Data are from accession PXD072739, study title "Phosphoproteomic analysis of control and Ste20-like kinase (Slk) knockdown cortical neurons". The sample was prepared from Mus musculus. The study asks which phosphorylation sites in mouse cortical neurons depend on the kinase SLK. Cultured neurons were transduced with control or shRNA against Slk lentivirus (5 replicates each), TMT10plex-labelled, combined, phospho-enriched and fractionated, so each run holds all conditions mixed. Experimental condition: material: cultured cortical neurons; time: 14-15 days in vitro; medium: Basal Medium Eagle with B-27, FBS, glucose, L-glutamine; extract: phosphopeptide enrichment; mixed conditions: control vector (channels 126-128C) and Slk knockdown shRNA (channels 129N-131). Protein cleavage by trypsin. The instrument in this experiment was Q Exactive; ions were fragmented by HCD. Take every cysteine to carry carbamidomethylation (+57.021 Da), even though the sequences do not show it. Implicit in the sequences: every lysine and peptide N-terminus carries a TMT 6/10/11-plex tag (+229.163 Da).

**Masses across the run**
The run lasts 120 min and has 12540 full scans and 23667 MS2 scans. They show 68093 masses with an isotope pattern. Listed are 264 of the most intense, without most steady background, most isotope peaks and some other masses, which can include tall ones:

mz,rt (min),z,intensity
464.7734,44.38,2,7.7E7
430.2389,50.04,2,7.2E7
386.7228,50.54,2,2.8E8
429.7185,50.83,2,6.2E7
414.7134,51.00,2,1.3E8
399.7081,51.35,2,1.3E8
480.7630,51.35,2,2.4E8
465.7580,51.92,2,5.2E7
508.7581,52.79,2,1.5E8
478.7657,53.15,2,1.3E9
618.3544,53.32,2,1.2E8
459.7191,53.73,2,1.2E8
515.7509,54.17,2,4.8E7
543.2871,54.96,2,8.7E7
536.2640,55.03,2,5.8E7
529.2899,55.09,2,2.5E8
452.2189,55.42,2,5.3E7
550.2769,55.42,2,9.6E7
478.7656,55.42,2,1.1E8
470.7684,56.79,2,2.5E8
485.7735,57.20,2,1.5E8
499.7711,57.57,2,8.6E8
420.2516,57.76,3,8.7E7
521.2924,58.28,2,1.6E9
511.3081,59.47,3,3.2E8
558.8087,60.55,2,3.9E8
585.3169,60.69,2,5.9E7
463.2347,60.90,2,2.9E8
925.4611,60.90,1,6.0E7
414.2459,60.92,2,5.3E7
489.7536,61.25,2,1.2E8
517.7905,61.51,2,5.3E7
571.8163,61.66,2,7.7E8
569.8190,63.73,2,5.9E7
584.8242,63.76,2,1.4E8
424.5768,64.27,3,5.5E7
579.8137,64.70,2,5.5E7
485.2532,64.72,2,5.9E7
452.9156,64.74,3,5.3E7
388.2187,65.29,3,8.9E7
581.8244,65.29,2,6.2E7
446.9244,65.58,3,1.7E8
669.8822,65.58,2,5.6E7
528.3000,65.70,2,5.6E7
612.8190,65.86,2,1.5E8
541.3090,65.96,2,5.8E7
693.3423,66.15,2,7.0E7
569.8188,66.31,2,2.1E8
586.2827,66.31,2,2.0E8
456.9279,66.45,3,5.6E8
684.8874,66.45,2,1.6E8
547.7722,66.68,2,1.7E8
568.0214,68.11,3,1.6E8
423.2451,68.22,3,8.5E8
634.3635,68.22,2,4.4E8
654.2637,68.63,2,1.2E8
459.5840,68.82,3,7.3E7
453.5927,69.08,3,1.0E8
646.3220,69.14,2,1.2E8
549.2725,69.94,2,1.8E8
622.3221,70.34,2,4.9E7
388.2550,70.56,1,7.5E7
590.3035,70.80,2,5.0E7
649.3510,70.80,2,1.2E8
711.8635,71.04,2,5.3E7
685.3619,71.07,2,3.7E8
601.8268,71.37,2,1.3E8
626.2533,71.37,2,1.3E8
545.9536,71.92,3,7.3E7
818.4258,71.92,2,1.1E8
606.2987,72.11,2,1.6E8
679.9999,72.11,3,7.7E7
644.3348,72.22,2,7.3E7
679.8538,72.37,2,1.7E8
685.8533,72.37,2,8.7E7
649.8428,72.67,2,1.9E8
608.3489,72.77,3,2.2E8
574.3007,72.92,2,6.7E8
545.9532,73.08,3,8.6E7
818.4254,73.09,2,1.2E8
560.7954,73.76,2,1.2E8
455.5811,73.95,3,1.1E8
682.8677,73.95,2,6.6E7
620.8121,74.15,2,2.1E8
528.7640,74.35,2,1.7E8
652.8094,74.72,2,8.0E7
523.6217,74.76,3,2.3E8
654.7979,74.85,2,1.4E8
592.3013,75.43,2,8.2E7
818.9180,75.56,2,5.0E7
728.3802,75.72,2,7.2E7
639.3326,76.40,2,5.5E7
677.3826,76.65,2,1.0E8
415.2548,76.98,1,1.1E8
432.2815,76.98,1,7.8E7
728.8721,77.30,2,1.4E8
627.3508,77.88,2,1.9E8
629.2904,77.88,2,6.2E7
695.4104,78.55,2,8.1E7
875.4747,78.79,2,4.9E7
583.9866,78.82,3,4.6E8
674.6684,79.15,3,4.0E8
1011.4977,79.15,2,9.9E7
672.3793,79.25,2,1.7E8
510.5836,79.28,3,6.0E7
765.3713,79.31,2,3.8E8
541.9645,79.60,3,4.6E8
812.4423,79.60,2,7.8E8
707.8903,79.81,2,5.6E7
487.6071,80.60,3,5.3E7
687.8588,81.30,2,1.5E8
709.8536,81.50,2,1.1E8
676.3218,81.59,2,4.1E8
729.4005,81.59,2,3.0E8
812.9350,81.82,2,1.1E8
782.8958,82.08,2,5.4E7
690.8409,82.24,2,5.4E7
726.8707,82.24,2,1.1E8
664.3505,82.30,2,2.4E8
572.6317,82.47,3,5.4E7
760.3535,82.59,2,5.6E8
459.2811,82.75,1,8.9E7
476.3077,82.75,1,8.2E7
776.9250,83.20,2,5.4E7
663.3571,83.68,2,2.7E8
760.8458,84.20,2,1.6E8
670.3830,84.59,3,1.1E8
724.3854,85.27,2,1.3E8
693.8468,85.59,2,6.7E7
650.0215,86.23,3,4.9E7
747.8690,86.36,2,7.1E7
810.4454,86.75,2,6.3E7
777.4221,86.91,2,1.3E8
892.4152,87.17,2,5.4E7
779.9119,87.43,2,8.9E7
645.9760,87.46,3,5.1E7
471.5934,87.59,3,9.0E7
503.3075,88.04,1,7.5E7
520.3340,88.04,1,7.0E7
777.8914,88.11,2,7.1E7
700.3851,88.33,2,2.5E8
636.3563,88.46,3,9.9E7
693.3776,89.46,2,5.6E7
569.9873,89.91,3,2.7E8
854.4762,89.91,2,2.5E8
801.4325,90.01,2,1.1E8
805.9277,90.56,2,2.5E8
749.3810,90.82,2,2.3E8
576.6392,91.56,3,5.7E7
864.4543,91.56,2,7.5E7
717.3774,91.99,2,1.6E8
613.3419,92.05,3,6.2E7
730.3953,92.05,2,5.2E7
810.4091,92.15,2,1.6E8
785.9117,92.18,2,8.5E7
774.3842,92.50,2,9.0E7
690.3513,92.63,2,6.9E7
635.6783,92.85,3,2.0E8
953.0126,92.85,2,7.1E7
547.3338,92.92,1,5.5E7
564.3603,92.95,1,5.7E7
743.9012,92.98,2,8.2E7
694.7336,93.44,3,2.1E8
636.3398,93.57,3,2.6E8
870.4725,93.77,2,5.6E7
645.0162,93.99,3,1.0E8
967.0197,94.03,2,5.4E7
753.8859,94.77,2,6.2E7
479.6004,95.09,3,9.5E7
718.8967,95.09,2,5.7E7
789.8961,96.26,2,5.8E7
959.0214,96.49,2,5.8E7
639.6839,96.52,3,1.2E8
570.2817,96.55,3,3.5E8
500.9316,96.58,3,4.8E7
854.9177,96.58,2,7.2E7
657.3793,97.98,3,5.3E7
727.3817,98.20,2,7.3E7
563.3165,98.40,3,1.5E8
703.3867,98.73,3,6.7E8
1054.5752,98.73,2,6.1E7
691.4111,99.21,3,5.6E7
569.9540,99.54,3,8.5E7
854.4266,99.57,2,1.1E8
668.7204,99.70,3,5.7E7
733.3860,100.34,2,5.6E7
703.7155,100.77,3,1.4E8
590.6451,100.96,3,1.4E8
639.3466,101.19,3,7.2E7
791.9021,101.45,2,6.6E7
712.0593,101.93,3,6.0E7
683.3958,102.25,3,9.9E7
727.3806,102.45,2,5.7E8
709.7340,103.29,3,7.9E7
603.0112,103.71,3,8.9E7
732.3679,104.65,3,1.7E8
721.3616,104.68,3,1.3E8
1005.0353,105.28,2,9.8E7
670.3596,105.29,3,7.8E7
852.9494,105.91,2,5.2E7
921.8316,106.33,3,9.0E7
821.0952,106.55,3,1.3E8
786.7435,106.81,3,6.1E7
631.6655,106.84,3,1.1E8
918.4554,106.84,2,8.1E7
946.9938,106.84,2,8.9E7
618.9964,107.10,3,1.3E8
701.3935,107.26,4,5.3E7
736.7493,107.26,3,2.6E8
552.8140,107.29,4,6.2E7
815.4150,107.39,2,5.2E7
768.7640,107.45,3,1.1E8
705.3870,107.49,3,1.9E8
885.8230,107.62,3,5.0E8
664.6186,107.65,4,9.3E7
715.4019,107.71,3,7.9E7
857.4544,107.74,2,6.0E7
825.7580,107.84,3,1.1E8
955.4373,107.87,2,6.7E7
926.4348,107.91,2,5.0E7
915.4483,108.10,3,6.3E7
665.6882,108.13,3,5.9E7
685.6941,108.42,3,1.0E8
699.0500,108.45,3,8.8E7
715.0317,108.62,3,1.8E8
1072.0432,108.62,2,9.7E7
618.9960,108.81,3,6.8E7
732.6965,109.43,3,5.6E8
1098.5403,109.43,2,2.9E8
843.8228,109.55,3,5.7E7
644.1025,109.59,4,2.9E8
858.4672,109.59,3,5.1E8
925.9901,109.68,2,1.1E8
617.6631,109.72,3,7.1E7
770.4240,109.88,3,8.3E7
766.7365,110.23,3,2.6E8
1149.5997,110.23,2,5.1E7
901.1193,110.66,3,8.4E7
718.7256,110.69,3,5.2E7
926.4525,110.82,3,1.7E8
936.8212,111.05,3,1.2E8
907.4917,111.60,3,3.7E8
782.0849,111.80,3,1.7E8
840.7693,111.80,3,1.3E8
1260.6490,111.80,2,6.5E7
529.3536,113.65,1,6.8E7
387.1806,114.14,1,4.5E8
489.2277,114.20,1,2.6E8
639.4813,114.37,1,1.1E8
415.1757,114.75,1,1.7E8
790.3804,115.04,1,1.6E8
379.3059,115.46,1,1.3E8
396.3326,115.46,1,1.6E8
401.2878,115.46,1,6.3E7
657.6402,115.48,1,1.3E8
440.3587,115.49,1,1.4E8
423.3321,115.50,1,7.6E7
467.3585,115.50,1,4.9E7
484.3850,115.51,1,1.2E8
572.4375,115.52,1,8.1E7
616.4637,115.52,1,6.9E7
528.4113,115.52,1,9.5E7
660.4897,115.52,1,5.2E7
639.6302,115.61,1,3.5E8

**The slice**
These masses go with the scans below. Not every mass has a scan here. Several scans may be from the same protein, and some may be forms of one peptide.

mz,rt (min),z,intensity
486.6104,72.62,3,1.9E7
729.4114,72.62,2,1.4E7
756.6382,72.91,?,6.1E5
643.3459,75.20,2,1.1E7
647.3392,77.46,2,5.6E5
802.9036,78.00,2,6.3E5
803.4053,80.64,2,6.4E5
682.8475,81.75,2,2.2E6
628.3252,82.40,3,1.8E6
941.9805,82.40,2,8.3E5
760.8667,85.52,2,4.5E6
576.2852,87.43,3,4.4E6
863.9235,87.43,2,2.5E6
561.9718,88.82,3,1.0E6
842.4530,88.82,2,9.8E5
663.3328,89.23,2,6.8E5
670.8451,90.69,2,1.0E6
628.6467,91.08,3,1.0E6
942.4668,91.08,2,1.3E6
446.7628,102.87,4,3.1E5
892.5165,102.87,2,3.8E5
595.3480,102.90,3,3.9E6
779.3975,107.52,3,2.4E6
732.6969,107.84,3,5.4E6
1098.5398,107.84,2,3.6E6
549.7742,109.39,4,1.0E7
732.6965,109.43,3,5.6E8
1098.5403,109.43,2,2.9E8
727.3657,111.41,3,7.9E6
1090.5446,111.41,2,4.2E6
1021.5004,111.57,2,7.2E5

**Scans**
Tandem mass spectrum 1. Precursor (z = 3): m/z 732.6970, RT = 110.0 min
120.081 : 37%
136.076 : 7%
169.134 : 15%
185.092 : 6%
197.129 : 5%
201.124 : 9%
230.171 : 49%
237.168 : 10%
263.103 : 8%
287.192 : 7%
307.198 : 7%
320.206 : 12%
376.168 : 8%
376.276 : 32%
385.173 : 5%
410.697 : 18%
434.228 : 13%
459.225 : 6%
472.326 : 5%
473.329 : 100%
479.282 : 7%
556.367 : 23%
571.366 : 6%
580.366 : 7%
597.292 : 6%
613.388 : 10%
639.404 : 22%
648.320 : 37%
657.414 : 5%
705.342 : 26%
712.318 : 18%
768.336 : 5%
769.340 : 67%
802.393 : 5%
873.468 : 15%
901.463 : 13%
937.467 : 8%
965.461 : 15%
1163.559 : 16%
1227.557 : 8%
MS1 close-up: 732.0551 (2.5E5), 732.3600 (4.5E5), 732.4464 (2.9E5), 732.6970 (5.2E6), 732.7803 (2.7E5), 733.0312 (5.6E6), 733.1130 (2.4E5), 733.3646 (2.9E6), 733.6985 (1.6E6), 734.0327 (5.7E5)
Labelled peaks:
| m/z | ion |
|---|---|
| 376.276 | y1 +K |
| 473.329 | y2 +P |
| 237.168 | y2 2+ |
| 287.192 | b1 +G |
| 434.228 | b2 +M(+15.99) |
| 597.292 | b3 +Y |
| 712.318 | b4 +D |
| 769.340 | b5 +G |
| 965.461 | b7 +PV |
| 1227.557 | b9 +FD |
| 556.367 | y3-H3PO4 |
| 657.414 | y4-H3PO4 |
| 648.320 | b4-CH4SO |
| 705.342 | b5-CH4SO |
| 802.393 | b6-CH4SO |
| 901.463 | b7-CH4SO |
| 1163.559 | b9-CH4SO |
| 937.467 | a7 |
| 169.134 | PV-CO internal |
| 197.129 | PV internal |
| 263.103 | FD internal |
| 459.225 | PVFD internal |
| 120.081 | imm F |
| 136.076 | imm Y |
| 230.171 | tag ion |
Best candidate: GM(+15.99)YDGPVFDLTTT(+79.97)PK
Assignment confidence: high, 95%
Alternative assignments: none in contention

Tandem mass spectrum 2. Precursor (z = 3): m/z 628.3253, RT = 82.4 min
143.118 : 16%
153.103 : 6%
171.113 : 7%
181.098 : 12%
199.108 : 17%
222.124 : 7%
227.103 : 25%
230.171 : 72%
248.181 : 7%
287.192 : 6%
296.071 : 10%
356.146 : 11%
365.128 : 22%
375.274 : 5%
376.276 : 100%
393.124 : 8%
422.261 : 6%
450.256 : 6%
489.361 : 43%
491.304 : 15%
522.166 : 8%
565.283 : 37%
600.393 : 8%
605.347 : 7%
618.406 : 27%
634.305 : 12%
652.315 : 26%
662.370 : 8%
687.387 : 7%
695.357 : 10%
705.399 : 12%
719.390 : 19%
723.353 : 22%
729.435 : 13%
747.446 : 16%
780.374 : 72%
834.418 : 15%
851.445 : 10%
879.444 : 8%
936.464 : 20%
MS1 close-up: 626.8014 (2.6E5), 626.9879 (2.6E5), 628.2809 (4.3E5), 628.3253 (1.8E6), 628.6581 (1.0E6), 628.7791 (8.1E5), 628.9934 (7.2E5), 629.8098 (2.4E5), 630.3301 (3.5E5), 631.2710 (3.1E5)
Labelled peaks:
| m/z | ion |
|---|---|
| 376.276 | y1 +K |
| 491.304 | y2 +D |
| 605.347 | y3 +N |
| 662.370 | y4 +G |
| 719.390 | y5 +G |
| 834.418 | y6 +D |
| 287.192 | b1 +G |
| 450.256 | b2 +Y |
| 565.283 | b3 +D |
| 652.315 | b4 +S |
| 723.353 | b5 +A |
| 780.374 | b6 +G |
| 879.444 | b7 +V |
| 936.464 | b8 +G |
| 634.305 | b4-H2O |
| 422.261 | a2 |
| 695.357 | a5 |
| 851.445 | a7 |
| 143.118 | GL-CO internal |
| 171.113 | GL internal |
| 230.171 | tag ion |
Best candidate: GYDSAGVGLDGGNDK
Assignment confidence: very high, 99%
Alternative assignments: none in contention

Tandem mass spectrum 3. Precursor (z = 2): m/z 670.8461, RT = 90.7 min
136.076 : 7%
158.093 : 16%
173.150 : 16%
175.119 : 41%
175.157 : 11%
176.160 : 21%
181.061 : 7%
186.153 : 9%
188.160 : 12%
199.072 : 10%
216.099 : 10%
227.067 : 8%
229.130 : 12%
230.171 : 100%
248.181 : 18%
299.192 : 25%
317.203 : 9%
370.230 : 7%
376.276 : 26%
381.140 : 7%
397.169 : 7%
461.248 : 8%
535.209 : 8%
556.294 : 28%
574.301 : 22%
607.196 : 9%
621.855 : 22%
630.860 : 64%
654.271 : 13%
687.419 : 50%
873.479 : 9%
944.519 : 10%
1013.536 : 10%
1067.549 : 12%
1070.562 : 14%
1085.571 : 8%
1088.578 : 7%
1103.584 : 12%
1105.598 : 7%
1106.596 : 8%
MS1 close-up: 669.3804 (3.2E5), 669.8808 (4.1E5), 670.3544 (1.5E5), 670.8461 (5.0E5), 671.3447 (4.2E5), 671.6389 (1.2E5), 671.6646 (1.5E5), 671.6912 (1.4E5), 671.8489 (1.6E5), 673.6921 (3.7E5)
Labelled peaks:
| m/z | ion |
|---|---|
| 175.119 | y1 +R |
| 461.248 | y4 +SQA |
| 687.419 | y6 +LI |
| 873.479 | y8 +AD |
| 944.519 | y9 +A |
| 397.169 | b1 +S(+79.97) |
| 654.271 | b4 +AAD |
| 158.093 | y1-NH3 |
| 229.130 | y2-NH3 |
| 370.230 | b2-H3PO4 |
| 556.294 | b4-H3PO4 |
| 621.855 | prec-H3PO4 2+ |
| 230.171 | tag ion |
Best candidate: S(+79.97)AADLISQAR
Assignment confidence: very high, 99%
Alternative assignments: none in contention

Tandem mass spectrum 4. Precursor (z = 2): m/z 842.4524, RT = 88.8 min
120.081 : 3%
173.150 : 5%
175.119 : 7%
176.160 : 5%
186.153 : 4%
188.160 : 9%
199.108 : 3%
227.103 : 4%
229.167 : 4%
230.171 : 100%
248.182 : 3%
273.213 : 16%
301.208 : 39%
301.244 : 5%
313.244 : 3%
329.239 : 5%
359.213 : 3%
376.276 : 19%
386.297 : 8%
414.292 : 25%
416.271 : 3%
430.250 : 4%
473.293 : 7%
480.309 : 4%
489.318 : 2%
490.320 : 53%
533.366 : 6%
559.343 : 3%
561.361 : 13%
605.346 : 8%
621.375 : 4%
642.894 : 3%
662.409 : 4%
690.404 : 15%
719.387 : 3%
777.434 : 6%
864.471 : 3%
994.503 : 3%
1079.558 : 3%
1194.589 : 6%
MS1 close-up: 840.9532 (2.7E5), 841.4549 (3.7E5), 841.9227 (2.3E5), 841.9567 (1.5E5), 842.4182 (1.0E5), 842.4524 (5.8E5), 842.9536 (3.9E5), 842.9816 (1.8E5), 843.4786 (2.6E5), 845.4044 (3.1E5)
Labelled peaks:
| m/z | ion |
|---|---|
| 376.276 | y1 +K |
| 490.320 | y2 +N |
| 605.346 | y3 +N(+0.98) |
| 719.387 | y4 +N |
| 994.503 | y7 +SST |
| 301.208 | b1 +A |
| 414.292 | b2 +L |
| 561.361 | b3 +F |
| 690.404 | b4 +E |
| 777.434 | b5 +S |
| 864.471 | b6 +S |
| 1079.558 | b8 +TN |
| 1194.589 | b9 +N(+0.98) |
| 473.293 | y2-NH3 |
| 273.213 | a1 |
| 386.297 | a2 |
| 533.366 | a3 |
| 662.409 | a4 |
| 120.081 | imm F |
| 230.171 | tag ion |
Best candidate: ALFESSTNN(+0.98)NK
Assignment confidence: very high, 99%
Alternative assignments: none in contention

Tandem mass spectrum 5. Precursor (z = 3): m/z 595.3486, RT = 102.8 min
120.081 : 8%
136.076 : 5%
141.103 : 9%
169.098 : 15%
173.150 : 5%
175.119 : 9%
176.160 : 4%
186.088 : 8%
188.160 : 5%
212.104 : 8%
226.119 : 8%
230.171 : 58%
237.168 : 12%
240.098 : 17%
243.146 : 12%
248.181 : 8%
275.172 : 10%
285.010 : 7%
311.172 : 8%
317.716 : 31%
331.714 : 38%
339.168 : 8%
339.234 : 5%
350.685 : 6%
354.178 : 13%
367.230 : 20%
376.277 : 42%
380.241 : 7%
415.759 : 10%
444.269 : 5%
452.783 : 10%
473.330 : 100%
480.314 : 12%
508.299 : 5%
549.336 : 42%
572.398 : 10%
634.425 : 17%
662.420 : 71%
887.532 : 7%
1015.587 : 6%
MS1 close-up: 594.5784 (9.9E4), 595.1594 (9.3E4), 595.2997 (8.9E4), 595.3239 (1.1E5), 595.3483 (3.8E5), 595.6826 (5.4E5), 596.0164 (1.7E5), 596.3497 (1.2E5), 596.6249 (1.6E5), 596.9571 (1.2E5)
Labelled peaks:
| m/z | ion |
|---|---|
| 376.277 | y1 +K |
| 473.330 | y2 +P |
| 237.168 | y2 2+ |
| 572.398 | y3 +V |
| 367.230 | b1 +H |
| 480.314 | b2 +L |
| 549.336 | b3-H3PO4 |
| 275.172 | b3-H3PO4 2+ |
| 662.420 | b4-H3PO4 |
| 331.714 | b4-H3PO4 2+ |
| 380.241 | b5-H3PO4 2+ |
| 415.759 | b6-H3PO4 2+ |
| 887.532 | b7-H3PO4 |
| 444.269 | b7-H3PO4 2+ |
| 1015.587 | b8-H3PO4 |
| 508.299 | b8-H3PO4 2+ |
| 339.234 | a1 |
| 141.103 | PA-CO internal |
| 169.098 | PA internal |
| 186.088 | GQ internal |
| 226.119 | PAG internal |
| 354.178 | PAGQ internal |
| 230.171 | tag ion |
Best candidate: HLS(+79.97)LPAGQVVPK
Assignment confidence: very high, 99%
Alternative assignments: none in contention

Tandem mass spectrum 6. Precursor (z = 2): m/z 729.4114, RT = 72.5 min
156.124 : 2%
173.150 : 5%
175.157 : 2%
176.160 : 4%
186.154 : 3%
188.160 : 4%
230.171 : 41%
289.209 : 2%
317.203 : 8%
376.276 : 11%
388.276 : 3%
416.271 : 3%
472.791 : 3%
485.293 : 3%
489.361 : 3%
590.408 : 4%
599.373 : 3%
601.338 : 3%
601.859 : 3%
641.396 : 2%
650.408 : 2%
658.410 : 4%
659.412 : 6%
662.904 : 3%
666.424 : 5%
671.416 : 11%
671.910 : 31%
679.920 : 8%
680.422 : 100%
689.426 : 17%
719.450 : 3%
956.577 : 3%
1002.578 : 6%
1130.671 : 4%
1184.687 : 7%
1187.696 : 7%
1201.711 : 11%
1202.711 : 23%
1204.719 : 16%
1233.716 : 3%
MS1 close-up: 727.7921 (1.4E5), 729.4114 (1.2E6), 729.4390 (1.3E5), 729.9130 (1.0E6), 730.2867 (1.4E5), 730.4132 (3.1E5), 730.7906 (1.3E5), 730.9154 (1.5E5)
Labelled peaks:
| m/z | ion |
|---|---|
| 376.276 | y1 +K |
| 489.361 | y2 +L |
| 590.408 | y3 +T |
| 719.450 | y4 +E |
| 317.203 | b1 +S |
| 416.271 | b2 +V |
| 472.791 | y6-H3PO4 2+ |
| 485.293 | b3-H3PO4 |
| 641.396 | b4-H3PO4 |
| 289.209 | a1 |
| 388.276 | a2 |
| 680.422 | prec-H3PO4 2+ |
| 230.171 | tag ion |
Best candidate: SVS(+79.97)RETLK
Assignment confidence: very high, 99%
Alternative assignments: none in contention

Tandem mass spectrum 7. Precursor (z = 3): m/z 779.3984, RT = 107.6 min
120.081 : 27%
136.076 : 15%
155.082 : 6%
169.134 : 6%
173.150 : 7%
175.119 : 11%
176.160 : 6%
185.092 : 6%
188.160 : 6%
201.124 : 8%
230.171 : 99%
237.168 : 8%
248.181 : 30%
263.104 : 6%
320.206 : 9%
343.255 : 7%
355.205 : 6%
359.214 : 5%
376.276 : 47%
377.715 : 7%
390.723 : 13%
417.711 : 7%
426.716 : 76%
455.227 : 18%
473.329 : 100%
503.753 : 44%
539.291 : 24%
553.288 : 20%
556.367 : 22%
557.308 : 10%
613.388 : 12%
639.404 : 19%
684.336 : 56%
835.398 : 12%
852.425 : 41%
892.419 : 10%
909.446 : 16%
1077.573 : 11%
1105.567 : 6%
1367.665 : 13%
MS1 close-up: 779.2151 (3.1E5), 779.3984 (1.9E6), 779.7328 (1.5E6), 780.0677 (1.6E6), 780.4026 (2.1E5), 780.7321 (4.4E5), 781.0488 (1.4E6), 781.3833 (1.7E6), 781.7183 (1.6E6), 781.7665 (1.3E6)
Relative to scan 1, the neutral mass is about 140.10 Da heavier. The peaks in common include that scan's y1, y2 and y2 2+. Shifted by that mass: that scan's b4 to 852.425 (b5 here), b5 to 909.446 (b6 here), b7 to 1105.567 (b8 here), b9 to 1367.665 (b10 here).
Labelled peaks:
| m/z | ion |
|---|---|
| 376.276 | y1 +K |
| 473.329 | y2 +P |
| 237.168 | y2 2+ |
| 852.425 | b5 |
| 426.716 | b5 2+ |
| 909.446 | b6 +G |
| 455.227 | b6 2+ |
| 503.753 | b7 2+ +P |
| 1105.567 | b8 +V |
| 553.288 | b8 2+ |
| 1367.665 | b10 +FD |
| 684.336 | b10 2+ |
| 556.367 | y3-H3PO4 |
| 557.308 | b3-NH3 |
| 835.398 | b5-NH3 |
| 417.711 | b5-H2O 2+ |
| 892.419 | b6-NH3 |
| 1077.573 | a8 |
| 155.082 | GP internal |
| 263.104 | FD internal |
| 120.081 | imm F |
| 136.076 | imm Y |
| 230.171 | tag ion |
Best candidate: RGMYDGPVFDLTTT(+79.97)PK
Assignment confidence: high, 90%
Alternative assignments: none in contention

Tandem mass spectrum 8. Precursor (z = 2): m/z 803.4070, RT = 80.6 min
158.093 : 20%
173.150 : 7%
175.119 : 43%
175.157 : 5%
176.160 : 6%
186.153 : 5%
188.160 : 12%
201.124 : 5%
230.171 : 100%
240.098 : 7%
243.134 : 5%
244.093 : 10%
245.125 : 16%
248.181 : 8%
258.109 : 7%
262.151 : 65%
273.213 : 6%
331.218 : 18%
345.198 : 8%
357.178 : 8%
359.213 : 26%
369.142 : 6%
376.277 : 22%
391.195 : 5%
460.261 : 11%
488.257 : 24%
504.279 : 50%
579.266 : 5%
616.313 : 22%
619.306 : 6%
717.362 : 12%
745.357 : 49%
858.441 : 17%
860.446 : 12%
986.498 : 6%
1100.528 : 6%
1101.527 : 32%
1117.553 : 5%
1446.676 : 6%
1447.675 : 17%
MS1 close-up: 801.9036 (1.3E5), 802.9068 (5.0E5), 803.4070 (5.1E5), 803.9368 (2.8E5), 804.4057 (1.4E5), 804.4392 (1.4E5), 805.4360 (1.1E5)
Labelled peaks:
| m/z | ion |
|---|---|
| 376.277 | y1 +K |
| 860.446 | y4 +LY(+79.97)Q |
| 1117.553 | y6 +QE |
| 359.213 | b1 +E |
| 488.257 | b2 +E |
| 616.313 | b3 +Q |
| 745.357 | b4 +E |
| 858.441 | b5 +L |
| 1100.528 | y6-NH3 |
| 331.218 | a1 |
| 460.261 | a2 |
| 717.362 | a4 |
| 230.171 | tag ion |
| 1101.527 | y6-NH3 M+1 |
Best candidate: EEQELY(+79.97)QK via the M+1 peak
Assignment confidence: high, 85%
Alternative assignments: EEQELQY(+79.97)K via the M+1 peak [very low, 15%]

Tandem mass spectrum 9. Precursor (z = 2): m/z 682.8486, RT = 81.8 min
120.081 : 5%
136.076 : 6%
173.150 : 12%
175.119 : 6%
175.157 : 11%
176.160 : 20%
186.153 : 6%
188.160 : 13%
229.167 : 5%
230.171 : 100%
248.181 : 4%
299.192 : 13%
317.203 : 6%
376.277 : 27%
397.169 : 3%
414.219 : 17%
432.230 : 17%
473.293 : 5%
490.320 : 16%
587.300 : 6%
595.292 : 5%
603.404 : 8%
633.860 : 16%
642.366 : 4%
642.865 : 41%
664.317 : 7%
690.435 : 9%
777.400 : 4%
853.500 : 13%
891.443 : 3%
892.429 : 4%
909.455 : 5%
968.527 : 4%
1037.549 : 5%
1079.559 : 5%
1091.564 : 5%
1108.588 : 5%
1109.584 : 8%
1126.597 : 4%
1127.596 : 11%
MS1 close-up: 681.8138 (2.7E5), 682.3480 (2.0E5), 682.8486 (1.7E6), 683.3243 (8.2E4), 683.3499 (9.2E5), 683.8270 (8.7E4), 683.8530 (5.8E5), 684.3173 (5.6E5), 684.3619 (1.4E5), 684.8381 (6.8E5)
Labelled peaks:
| m/z | ion |
|---|---|
| 376.277 | y1 +K |
| 490.320 | y2 +N |
| 603.404 | y3 +L |
| 690.435 | y4 +S |
| 853.500 | y5 +Y |
| 968.527 | y6 +D |
| 397.169 | b1 +S(+79.97) |
| 473.293 | y2-NH3 |
| 414.219 | b2-H3PO4 |
| 664.317 | b4-H3PO4 |
| 777.400 | b5-H3PO4 |
| 891.443 | b6-H3PO4 |
| 633.860 | prec-H3PO4 2+ |
| 136.076 | imm Y |
| 230.171 | tag ion |
Best candidate: S(+79.97)DYSLNK
Assignment confidence: high, 95%
Alternative assignments: none in contention

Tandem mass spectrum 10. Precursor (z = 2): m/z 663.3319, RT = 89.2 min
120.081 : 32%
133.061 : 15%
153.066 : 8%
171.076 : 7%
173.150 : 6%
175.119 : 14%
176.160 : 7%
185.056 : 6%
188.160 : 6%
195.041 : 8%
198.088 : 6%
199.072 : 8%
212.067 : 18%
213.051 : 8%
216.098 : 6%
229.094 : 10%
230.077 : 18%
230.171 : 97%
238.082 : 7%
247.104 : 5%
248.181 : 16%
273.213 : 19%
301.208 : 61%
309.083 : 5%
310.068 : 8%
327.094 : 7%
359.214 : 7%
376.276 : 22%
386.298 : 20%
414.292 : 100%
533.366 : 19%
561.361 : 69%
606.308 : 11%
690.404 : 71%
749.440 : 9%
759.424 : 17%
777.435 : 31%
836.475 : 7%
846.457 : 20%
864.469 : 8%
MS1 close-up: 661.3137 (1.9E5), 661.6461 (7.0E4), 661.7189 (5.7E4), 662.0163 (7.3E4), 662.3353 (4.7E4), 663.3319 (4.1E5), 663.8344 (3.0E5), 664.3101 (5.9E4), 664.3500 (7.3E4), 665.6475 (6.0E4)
Against scan 4, the neutral mass is about 358.24 Da lighter. Recurring here: scan 4's b1, b2, b3, b4, b5 and b6. Shifted by that mass: that scan's y3 to 247.104 (y2 here).
Labelled peaks:
| m/z | ion |
|---|---|
| 133.061 | y1 +N |
| 247.104 | y2 +N |
| 301.208 | b1 +A |
| 414.292 | b2 +L |
| 561.361 | b3 +F |
| 690.404 | b4 +E |
| 777.435 | b5 +S |
| 864.469 | b6 +S |
| 229.094 | y2-H2O |
| 230.077 | y2-NH3 |
| 759.424 | b5-H2O |
| 846.457 | b6-H2O |
| 273.213 | a1 |
| 386.298 | a2 |
| 533.366 | a3 |
| 749.440 | a5 |
| 836.475 | a6 |
| 198.088 | TN-H2O internal |
| 216.098 | TN internal |
| 120.081 | imm F |
| 230.171 | tag ion |
Best candidate: ALFESSTNNN
Assignment confidence: very high, 99%
Alternative assignments: none in contention

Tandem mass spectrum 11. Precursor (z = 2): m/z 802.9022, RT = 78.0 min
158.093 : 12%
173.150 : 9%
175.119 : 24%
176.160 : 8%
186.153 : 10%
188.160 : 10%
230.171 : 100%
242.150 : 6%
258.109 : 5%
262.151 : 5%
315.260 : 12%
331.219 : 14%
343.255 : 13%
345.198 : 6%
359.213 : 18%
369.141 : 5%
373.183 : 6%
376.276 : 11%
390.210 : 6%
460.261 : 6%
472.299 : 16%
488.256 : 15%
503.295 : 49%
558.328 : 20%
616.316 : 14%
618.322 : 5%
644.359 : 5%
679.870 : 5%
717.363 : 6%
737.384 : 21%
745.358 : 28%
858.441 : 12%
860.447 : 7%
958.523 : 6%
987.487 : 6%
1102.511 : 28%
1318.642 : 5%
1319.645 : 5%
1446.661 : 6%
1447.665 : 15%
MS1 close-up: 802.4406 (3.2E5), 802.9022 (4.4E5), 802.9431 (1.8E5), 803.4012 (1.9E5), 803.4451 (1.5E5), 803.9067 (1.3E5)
Labelled peaks:
| m/z | ion |
|---|---|
| 376.276 | y1 +K |
| 860.447 | y4 +LY(+79.97)Q |
| 359.213 | b1 +E |
| 488.256 | b2 +E |
| 616.316 | b3 +Q |
| 745.358 | b4 +E |
| 858.441 | b5 +L |
| 331.219 | a1 |
| 460.261 | a2 |
| 717.363 | a4 |
| 230.171 | tag ion |
Best candidate: EEQELY(+79.97)QK
Assignment confidence: moderate, 80%
Alternative assignments: none in contention

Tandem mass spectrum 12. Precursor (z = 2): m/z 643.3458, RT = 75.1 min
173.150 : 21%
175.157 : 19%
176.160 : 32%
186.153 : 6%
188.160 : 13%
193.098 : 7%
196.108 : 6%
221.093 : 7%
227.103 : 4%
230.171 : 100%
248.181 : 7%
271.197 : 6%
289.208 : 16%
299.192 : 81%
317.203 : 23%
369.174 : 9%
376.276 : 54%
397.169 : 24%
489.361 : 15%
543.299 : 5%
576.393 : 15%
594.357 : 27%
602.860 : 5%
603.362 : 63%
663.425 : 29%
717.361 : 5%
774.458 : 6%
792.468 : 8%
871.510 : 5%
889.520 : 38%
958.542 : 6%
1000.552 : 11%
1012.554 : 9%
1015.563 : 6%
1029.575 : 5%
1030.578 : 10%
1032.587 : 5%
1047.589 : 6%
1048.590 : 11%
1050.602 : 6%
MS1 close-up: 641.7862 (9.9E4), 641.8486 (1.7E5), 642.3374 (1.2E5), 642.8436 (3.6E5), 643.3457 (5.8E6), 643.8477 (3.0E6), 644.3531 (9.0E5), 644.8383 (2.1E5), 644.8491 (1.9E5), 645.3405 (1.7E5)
Labelled peaks:
| m/z | ion |
|---|---|
| 376.276 | y1 +K |
| 489.361 | y2 +I |
| 576.393 | y3 +S |
| 663.425 | y4 +S |
| 792.468 | y5 +E |
| 889.520 | y6 +P |
| 397.169 | b1 +S(+79.97) |
| 774.458 | y5-H2O |
| 871.510 | y6-H2O |
| 369.174 | a1 |
| 594.357 | prec-H3PO4 2+ |
| 230.171 | tag ion |
Best candidate: S(+79.97)PESSIK
Assignment confidence: low, 50%
Alternative assignments: S(+79.97)PESSLK [low, 50%]

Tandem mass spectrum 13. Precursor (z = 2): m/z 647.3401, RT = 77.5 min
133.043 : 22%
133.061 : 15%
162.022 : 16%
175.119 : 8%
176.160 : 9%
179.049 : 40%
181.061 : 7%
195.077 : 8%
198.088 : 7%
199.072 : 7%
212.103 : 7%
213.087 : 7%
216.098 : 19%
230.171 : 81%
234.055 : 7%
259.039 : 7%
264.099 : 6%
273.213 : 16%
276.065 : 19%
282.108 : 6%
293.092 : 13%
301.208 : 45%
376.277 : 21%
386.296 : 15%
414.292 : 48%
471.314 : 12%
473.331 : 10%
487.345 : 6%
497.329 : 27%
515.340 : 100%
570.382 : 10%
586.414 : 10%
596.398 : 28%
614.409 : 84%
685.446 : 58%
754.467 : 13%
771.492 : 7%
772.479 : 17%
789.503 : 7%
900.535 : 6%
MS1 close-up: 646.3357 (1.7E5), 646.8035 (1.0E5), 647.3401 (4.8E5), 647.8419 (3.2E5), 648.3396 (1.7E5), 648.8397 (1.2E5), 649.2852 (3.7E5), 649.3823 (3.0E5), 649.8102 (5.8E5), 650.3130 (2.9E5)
Labelled peaks:
| m/z | ion |
|---|---|
| 179.049 | y1 +C |
| 293.092 | y2 +N |
| 301.208 | b1 +A |
| 414.292 | b2 +I |
| 515.340 | b3 +T |
| 614.409 | b4 +V |
| 685.446 | b5 +A |
| 772.479 | b6 +S |
| 900.535 | b7 +Q |
| 276.065 | y2-NH3 |
| 497.329 | b3-H2O |
| 596.398 | b4-H2O |
| 754.467 | b6-H2O |
| 273.213 | a1 |
| 386.296 | a2 |
| 487.345 | a3 |
| 586.414 | a4 |
| 198.088 | SQ-H2O internal |
| 216.098 | SQ internal |
| 133.043 | imm C(cam) |
| 230.171 | tag ion |
Best candidate: AITVASQTNC
Assignment confidence: very high, 99%
Alternative assignments: none in contention

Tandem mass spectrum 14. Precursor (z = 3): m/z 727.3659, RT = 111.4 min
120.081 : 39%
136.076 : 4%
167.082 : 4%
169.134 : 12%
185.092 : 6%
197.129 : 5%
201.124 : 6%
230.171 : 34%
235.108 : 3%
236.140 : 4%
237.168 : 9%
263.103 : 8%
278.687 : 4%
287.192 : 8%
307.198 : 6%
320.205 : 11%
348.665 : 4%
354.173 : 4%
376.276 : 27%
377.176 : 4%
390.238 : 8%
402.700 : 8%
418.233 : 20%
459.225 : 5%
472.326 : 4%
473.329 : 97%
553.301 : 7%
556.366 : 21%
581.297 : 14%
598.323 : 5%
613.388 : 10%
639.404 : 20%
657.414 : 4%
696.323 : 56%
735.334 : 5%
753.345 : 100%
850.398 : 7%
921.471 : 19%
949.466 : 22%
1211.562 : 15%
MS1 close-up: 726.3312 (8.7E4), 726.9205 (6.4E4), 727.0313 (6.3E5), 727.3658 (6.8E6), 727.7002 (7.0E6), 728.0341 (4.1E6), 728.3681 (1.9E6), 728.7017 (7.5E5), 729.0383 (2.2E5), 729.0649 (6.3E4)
Compared with scan 1, the neutral mass is about 15.99 Da lighter. Shared peaks include that scan's b1, y1, y2 and y2 2+. Moved by the same mass: scan 1's b2 to 418.233, b3 to 581.297, b4 to 696.323, b5 to 753.345, b7 to 949.466.
Labelled peaks:
| m/z | ion |
|---|---|
| 376.276 | y1 +K |
| 473.329 | y2 +P |
| 237.168 | y2 2+ |
| 287.192 | b1 +G |
| 418.233 | b2 +M |
| 581.297 | b3 +Y |
| 696.323 | b4 +D |
| 753.345 | b5 +G |
| 850.398 | b6 +P |
| 949.466 | b7 +V |
| 1211.562 | b9 +FD |
| 556.366 | y3-H3PO4 |
| 278.687 | y3-H3PO4 2+ |
| 657.414 | y4-H3PO4 |
| 735.334 | b5-H2O |
| 390.238 | a2 |
| 553.301 | a3 |
| 921.471 | a7 |
| 169.134 | PV-CO internal |
| 197.129 | PV internal |
| 235.108 | FD-CO internal |
| 263.103 | FD internal |
| 459.225 | PVFD internal |
| 120.081 | imm F |
| 136.076 | imm Y |
| 230.171 | tag ion |
Best candidate: GMYDGPVFDLTTT(+79.97)PK
Assignment confidence: very high, 98%
Alternative assignments: none in contention

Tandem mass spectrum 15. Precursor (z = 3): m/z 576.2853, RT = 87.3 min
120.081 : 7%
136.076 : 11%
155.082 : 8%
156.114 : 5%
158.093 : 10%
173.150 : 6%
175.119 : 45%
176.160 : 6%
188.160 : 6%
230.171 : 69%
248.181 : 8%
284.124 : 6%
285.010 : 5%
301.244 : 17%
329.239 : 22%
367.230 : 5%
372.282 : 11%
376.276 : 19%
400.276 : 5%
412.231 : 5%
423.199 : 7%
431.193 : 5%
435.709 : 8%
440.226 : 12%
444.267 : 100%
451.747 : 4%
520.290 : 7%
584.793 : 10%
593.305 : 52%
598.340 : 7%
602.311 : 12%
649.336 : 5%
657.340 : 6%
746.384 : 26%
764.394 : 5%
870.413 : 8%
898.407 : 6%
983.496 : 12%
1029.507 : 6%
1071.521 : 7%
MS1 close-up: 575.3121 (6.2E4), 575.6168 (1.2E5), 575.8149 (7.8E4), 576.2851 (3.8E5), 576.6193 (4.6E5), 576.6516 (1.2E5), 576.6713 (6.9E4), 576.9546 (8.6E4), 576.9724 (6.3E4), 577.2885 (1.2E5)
Labelled peaks:
| m/z | ion |
|---|---|
| 175.119 | y1 +R |
| 329.239 | b1 +V |
| 444.267 | b2 +D |
| 598.340 | b4 +PG |
| 158.093 | y1-NH3 |
| 520.290 | y4-H3PO4 |
| 649.336 | y5-H3PO4 |
| 746.384 | y6-H3PO4 |
| 451.747 | y7-H3PO4 2+ |
| 593.305 | y10-H3PO4 2+ |
| 301.244 | a1 |
| 155.082 | PG internal |
| 284.124 | PGE internal |
| 440.226 | PGER internal |
| 136.076 | imm Y |
| 230.171 | tag ion |
Best candidate: VDPGERPES(+79.97)YLR
Assignment confidence: very high, 99%
Alternative assignments: none in contention

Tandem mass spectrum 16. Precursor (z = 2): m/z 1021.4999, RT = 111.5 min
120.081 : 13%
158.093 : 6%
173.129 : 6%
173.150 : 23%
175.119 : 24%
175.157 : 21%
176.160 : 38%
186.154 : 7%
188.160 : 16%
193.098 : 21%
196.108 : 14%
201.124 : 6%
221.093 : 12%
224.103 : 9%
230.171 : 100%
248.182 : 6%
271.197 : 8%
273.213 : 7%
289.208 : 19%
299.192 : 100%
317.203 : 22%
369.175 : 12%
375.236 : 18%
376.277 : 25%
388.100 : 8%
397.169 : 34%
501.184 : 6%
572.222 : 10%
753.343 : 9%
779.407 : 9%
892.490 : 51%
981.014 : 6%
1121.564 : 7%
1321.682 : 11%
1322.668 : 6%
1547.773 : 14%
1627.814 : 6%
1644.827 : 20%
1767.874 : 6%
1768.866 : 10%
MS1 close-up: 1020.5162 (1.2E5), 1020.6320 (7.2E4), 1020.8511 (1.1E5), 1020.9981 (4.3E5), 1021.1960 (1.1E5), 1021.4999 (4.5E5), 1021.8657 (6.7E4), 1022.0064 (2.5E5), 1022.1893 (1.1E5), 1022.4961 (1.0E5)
Labelled peaks:
| m/z | ion |
|---|---|
| 175.119 | y1 +R |
| 375.236 | y3 +SL |
| 779.407 | y7 |
| 892.490 | y8 +L |
| 1121.564 | y10 +ND |
| 1321.682 | y12 +SL |
| 1547.773 | y14 +PE |
| 1644.827 | y15 +P |
| 397.169 | b1 +S(+79.97) |
| 158.093 | y1-NH3 |
| 1627.814 | y15-NH3 |
| 369.175 | a1 |
| 120.081 | imm F |
| 230.171 | tag ion |
Best candidate: S(+79.97)PPESLNDLGAFESLR via the M+1 peak
Assignment confidence: very high, 99%
Alternative assignments: none in contention

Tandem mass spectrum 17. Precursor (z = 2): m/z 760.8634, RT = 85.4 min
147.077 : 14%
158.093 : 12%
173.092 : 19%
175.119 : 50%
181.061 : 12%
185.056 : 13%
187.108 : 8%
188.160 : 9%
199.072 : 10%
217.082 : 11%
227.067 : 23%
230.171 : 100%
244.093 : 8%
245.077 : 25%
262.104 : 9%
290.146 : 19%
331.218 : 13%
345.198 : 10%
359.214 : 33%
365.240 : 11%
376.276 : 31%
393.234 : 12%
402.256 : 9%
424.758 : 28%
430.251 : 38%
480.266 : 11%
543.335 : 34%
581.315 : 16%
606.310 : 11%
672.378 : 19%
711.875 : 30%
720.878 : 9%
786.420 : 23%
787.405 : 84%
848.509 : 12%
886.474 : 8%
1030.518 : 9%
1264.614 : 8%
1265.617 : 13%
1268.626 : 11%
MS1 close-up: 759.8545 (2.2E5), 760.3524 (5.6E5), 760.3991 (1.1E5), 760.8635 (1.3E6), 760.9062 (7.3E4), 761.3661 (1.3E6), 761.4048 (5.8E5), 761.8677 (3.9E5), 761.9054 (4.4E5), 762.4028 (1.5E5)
Labelled peaks:
| m/z | ion |
|---|---|
| 175.119 | y1 +R |
| 290.146 | y2 +D |
| 393.234 | b1 +Y |
| 480.266 | b2 +S |
| 581.315 | b3 +T |
| 158.093 | y1-NH3 |
| 1030.518 | y9-H3PO4 |
| 365.240 | a1 |
| 711.875 | prec-H3PO4 2+ |
| 230.171 | tag ion |
Best candidate: YSTIS(+79.97)LQEDR
Assignment confidence: high, 95%
Alternative assignments: none in contention

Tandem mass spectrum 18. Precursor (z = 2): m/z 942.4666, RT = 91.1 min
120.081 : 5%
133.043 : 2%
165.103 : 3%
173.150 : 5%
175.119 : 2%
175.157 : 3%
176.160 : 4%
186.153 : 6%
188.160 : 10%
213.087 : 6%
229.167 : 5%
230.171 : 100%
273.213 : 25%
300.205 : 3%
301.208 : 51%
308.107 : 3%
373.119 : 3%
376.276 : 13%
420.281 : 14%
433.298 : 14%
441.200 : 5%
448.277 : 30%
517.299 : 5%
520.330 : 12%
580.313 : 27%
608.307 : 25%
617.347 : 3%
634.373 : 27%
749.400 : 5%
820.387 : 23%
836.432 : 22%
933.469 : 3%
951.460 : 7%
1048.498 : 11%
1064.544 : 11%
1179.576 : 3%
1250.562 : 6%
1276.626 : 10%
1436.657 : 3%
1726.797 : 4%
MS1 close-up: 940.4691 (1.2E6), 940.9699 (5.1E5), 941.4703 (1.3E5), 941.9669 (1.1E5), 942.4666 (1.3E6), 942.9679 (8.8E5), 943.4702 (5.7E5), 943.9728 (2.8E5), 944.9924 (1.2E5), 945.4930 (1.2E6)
Labelled peaks:
| m/z | ion |
|---|---|
| 376.276 | y1 +K |
| 433.298 | y2 +G |
| 520.330 | y3 +S |
| 634.373 | y4 +N |
| 749.400 | y5 +D |
| 836.432 | y6 +S |
| 951.460 | y7 +D |
| 1064.544 | y8 +L |
| 1179.576 | y9 +D |
| 1276.626 | y10 +P |
| 1436.657 | y11 +C |
| 301.208 | b1 +A |
| 448.277 | b2 +F |
| 608.307 | b3 +C |
| 820.387 | b5 +PD |
| 933.469 | b6 +L |
| 1048.498 | b7 +D |
| 1250.562 | b9 +SD |
| 617.347 | y4-NH3 |
| 273.213 | a1 |
| 420.281 | a2 |
| 580.313 | a3 |
| 213.087 | PD internal |
| 308.107 | FC internal |
| 373.119 | CPD internal |
| 441.200 | PDLD internal |
| 120.081 | imm F |
| 133.043 | imm C(cam) |
| 230.171 | tag ion |
Best candidate: AFCPDLDSDNSGK
Assignment confidence: very high, 99%
Alternative assignments: none in contention

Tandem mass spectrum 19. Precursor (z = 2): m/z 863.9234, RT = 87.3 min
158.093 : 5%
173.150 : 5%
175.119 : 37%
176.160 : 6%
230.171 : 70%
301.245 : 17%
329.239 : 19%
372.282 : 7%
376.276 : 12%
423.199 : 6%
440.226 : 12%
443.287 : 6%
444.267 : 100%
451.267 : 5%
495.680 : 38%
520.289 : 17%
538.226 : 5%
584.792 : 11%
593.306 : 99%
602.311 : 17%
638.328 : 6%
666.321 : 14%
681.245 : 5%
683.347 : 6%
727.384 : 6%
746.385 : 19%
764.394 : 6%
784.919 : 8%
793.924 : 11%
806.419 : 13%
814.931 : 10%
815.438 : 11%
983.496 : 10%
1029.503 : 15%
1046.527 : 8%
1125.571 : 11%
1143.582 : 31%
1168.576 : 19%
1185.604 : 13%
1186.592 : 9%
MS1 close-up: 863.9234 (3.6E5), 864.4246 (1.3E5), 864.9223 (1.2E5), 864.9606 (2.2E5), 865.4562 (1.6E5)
The same neutral mass as scan 15, in a different charge state and at about the same time. The peaks in common include scan 15's b1, b2 and y1.
Labelled peaks:
| m/z | ion |
|---|---|
| 175.119 | y1 +R |
| 451.267 | y3 +YL |
| 329.239 | b1 +V |
| 444.267 | b2 +D |
| 727.384 | b5 +PGE |
| 158.093 | y1-NH3 |
| 520.289 | y4-H3PO4 |
| 746.385 | y6-H3PO4 |
| 1185.604 | y10-H3PO4 |
| 593.306 | y10-H3PO4 2+ |
| 301.245 | a1 |
| 814.931 | prec-H3PO4 2+ |
| 440.226 | PGER internal |
| 666.321 | PGERPE internal |
| 230.171 | tag ion |
| 815.438 | prec-H3PO4 2+ M+1 |
Best candidate: VDPGERPES(+79.97)YLR
Assignment confidence: very high, 99%
Alternative assignments: none in contention

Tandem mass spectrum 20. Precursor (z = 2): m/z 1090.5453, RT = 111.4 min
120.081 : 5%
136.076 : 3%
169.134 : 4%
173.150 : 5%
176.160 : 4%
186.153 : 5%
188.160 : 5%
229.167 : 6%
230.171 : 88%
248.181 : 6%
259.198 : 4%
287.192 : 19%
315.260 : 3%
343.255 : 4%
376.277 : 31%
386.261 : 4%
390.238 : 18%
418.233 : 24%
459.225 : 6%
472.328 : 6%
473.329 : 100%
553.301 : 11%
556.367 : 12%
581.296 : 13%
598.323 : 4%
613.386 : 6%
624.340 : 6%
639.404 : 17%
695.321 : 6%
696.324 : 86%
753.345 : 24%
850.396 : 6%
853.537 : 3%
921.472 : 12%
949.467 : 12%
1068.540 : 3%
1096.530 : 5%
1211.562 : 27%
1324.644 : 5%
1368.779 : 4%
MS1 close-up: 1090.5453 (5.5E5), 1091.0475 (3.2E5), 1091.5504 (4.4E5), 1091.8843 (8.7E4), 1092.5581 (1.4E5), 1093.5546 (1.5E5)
The same neutral mass as scan 14, at another charge and at about the same time. Shared peaks include that scan's b3, b4, b5, b6, b7, b9, y1 and y2.
Labelled peaks:
| m/z | ion |
|---|---|
| 376.277 | y1 +K |
| 473.329 | y2 +P |
| 287.192 | b1 +G |
| 418.233 | b2 +M |
| 581.296 | b3 +Y |
| 696.324 | b4 +D |
| 753.345 | b5 +G |
| 850.396 | b6 +P |
| 949.467 | b7 +V |
| 1096.530 | b8 +F |
| 1211.562 | b9 +D |
| 1324.644 | b10 +L |
| 556.367 | y3-H3PO4 |
| 259.198 | a1 |
| 390.238 | a2 |
| 553.301 | a3 |
| 921.472 | a7 |
| 1068.540 | a8 |
| 459.225 | PVFD internal |
| 120.081 | imm F |
| 136.076 | imm Y |
| 230.171 | tag ion |
Best candidate: GMYDGPVFDLTTT(+79.97)PK
Assignment confidence: high, 90%
Alternative assignments: GMYDGPVFDLT(+79.97)TTPK [very low, 5%]

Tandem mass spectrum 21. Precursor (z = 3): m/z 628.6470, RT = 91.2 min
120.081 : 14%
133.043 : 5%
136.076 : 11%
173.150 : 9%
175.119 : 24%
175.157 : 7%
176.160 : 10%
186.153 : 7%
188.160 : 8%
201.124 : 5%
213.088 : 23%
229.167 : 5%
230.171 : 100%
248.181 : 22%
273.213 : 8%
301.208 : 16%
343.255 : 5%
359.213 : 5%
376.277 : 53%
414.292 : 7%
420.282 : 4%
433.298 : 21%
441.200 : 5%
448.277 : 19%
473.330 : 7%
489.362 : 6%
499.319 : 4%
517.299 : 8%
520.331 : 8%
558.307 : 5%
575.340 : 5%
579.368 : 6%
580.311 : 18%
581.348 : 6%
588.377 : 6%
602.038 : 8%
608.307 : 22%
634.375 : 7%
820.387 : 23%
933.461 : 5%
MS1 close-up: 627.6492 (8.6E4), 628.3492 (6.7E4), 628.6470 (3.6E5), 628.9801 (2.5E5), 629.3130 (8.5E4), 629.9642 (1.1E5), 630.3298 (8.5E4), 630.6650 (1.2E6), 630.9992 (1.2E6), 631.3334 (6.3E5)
The same neutral mass as scan 18, in a different charge state and at about the same time. Recurring here: that scan's b1, b2, b3, b5, y1, y2, y3 and y4.
Labelled peaks:
| m/z | ion |
|---|---|
| 376.277 | y1 +K |
| 433.298 | y2 +G |
| 520.331 | y3 +S |
| 634.375 | y4 +N |
| 301.208 | b1 +A |
| 448.277 | b2 +F |
| 608.307 | b3 +C |
| 820.387 | b5 +PD |
| 273.213 | a1 |
| 420.282 | a2 |
| 580.311 | a3 |
| 213.088 | PD internal |
| 441.200 | PDLD internal |
| 120.081 | imm F |
| 133.043 | imm C(cam) |
| 230.171 | tag ion |
Best candidate: AFCPDLDSDNSGK
Assignment confidence: very high, 99%
Alternative assignments: none in contention

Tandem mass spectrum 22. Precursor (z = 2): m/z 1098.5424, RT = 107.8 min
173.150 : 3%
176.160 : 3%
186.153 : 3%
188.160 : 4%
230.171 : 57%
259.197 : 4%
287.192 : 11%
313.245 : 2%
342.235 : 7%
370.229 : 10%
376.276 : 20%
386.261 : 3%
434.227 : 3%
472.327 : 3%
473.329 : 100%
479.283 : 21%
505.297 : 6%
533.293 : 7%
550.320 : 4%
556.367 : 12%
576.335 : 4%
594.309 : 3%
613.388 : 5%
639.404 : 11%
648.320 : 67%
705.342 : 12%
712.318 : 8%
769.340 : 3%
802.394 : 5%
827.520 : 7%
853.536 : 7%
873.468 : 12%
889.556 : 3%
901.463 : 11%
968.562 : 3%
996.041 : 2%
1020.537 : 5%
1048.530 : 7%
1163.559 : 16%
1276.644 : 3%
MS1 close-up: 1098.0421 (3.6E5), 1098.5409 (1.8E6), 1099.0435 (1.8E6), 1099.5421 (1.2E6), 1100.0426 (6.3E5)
The same neutral mass as scan 1, at another charge, but 2 min earlier. Shared peaks include scan 1's b1, b2, b4, b5, y1 and y2.
Labelled peaks:
| m/z | ion |
|---|---|
| 376.276 | y1 +K |
| 473.329 | y2 +P |
| 287.192 | b1 +G |
| 434.227 | b2 +M(+15.99) |
| 712.318 | b4 +YD |
| 769.340 | b5 +G |
| 556.367 | y3-H3PO4 |
| 370.229 | b2-CH4SO |
| 533.293 | b3-CH4SO |
| 648.320 | b4-CH4SO |
| 705.342 | b5-CH4SO |
| 802.394 | b6-CH4SO |
| 901.463 | b7-CH4SO |
| 1048.530 | b8-CH4SO |
| 1163.559 | b9-CH4SO |
| 1276.644 | b10-CH4SO |
| 259.197 | a1 |
| 230.171 | tag ion |
Best candidate: GM(+15.99)YDGPVFDLTTT(+79.97)PK
Assignment confidence: high, 90%
Alternative assignments: GM(+15.99)YDGPVFDLT(+79.97)TTPK [very low, 5%]

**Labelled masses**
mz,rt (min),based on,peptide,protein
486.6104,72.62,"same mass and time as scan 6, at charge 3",SVS(+79.97)RETLK,Vps50
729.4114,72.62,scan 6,SVS(+79.97)RETLK,Vps50
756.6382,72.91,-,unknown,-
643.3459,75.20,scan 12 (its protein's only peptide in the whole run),S(+79.97)PESSIK (I or L uncertain),Rcor1 (rests on one peptide)
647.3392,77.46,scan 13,AITVASQTNC,Dpysl3
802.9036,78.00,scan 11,EEQELY(+79.97)QK (uncertain),"Myo6, if the peptide is right"
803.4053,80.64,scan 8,EEQELY(+79.97)QK via the M+1 peak,Myo6
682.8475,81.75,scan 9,S(+79.97)DYSLNK,Vps50
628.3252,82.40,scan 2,GYDSAGVGLDGGNDK,Gfpt1
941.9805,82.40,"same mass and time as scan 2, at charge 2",GYDSAGVGLDGGNDK,Gfpt1
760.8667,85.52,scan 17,YSTIS(+79.97)LQEDR,Hycc2
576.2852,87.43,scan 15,VDPGERPES(+79.97)YLR,Slc39a6
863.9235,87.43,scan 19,VDPGERPES(+79.97)YLR,Slc39a6
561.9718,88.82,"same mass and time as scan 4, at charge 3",ALFESSTNN(+0.98)NK,Myo6
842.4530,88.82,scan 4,ALFESSTNN(+0.98)NK,Myo6
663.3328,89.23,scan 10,ALFESSTNNN,Myo6
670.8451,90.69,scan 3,S(+79.97)AADLISQAR,Dpysl3
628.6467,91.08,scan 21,AFCPDLDSDNSGK,Slc39a6
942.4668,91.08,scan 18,AFCPDLDSDNSGK,Slc39a6
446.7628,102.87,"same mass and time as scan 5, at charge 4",HLS(+79.97)LPAGQVVPK,Hycc2
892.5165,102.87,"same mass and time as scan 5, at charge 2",HLS(+79.97)LPAGQVVPK,Hycc2
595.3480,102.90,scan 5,HLS(+79.97)LPAGQVVPK,Hycc2
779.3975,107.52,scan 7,RGMYDGPVFDLTTT(+79.97)PK,Dpysl3
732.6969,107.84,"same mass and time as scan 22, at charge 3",GM(+15.99)YDGPVFDLTTT(+79.97)PK (site uncertain),Dpysl3
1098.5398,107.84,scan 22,GM(+15.99)YDGPVFDLTTT(+79.97)PK (site uncertain),Dpysl3
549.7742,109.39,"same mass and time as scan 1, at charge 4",GM(+15.99)YDGPVFDLTTT(+79.97)PK,Dpysl3
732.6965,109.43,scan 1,GM(+15.99)YDGPVFDLTTT(+79.97)PK,Dpysl3
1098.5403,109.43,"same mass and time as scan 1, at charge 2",GM(+15.99)YDGPVFDLTTT(+79.97)PK,Dpysl3
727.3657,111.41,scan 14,GMYDGPVFDLTTT(+79.97)PK,Dpysl3
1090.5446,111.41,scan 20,GMYDGPVFDLTTT(+79.97)PK (site uncertain),Dpysl3
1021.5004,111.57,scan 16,S(+79.97)PPESLNDLGAFESLR via the M+1 peak,Vps50

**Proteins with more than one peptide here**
- Scans 1, 3, 7, 13, 14, 20 and 22: 4 peptides of Dihydropyrimidinase-related protein 3 (Dpysl3, Q62188). These scans cover residues 239-248, 259-268 and 496-511 of its 570 residues.
- Scans 4, 8 and 10: 3 peptides of Unconventional myosin-VI (Myo6, Q64331). These scans cover residues 491-498 and 619-629 of its 1262 residues. Scan 11 may belong here too.
- Scans 5 and 17: 2 peptides of Hyccin 2 (Hycc2, Q8C729). These scans cover residues 428-439 and 487-496 of its 530 residues.
- Scans 6, 9 and 16: 3 peptides of Syndetin (Vps50, Q8CI71). These scans cover residues 15-30, 583-590 and 595-601 of its 964 residues.
- Scans 15, 18, 19 and 21: 2 peptides of Zinc transporter ZIP6 (Slc39a6, Q8C145). These scans cover residues 151-163 and 494-505 of its 765 residues.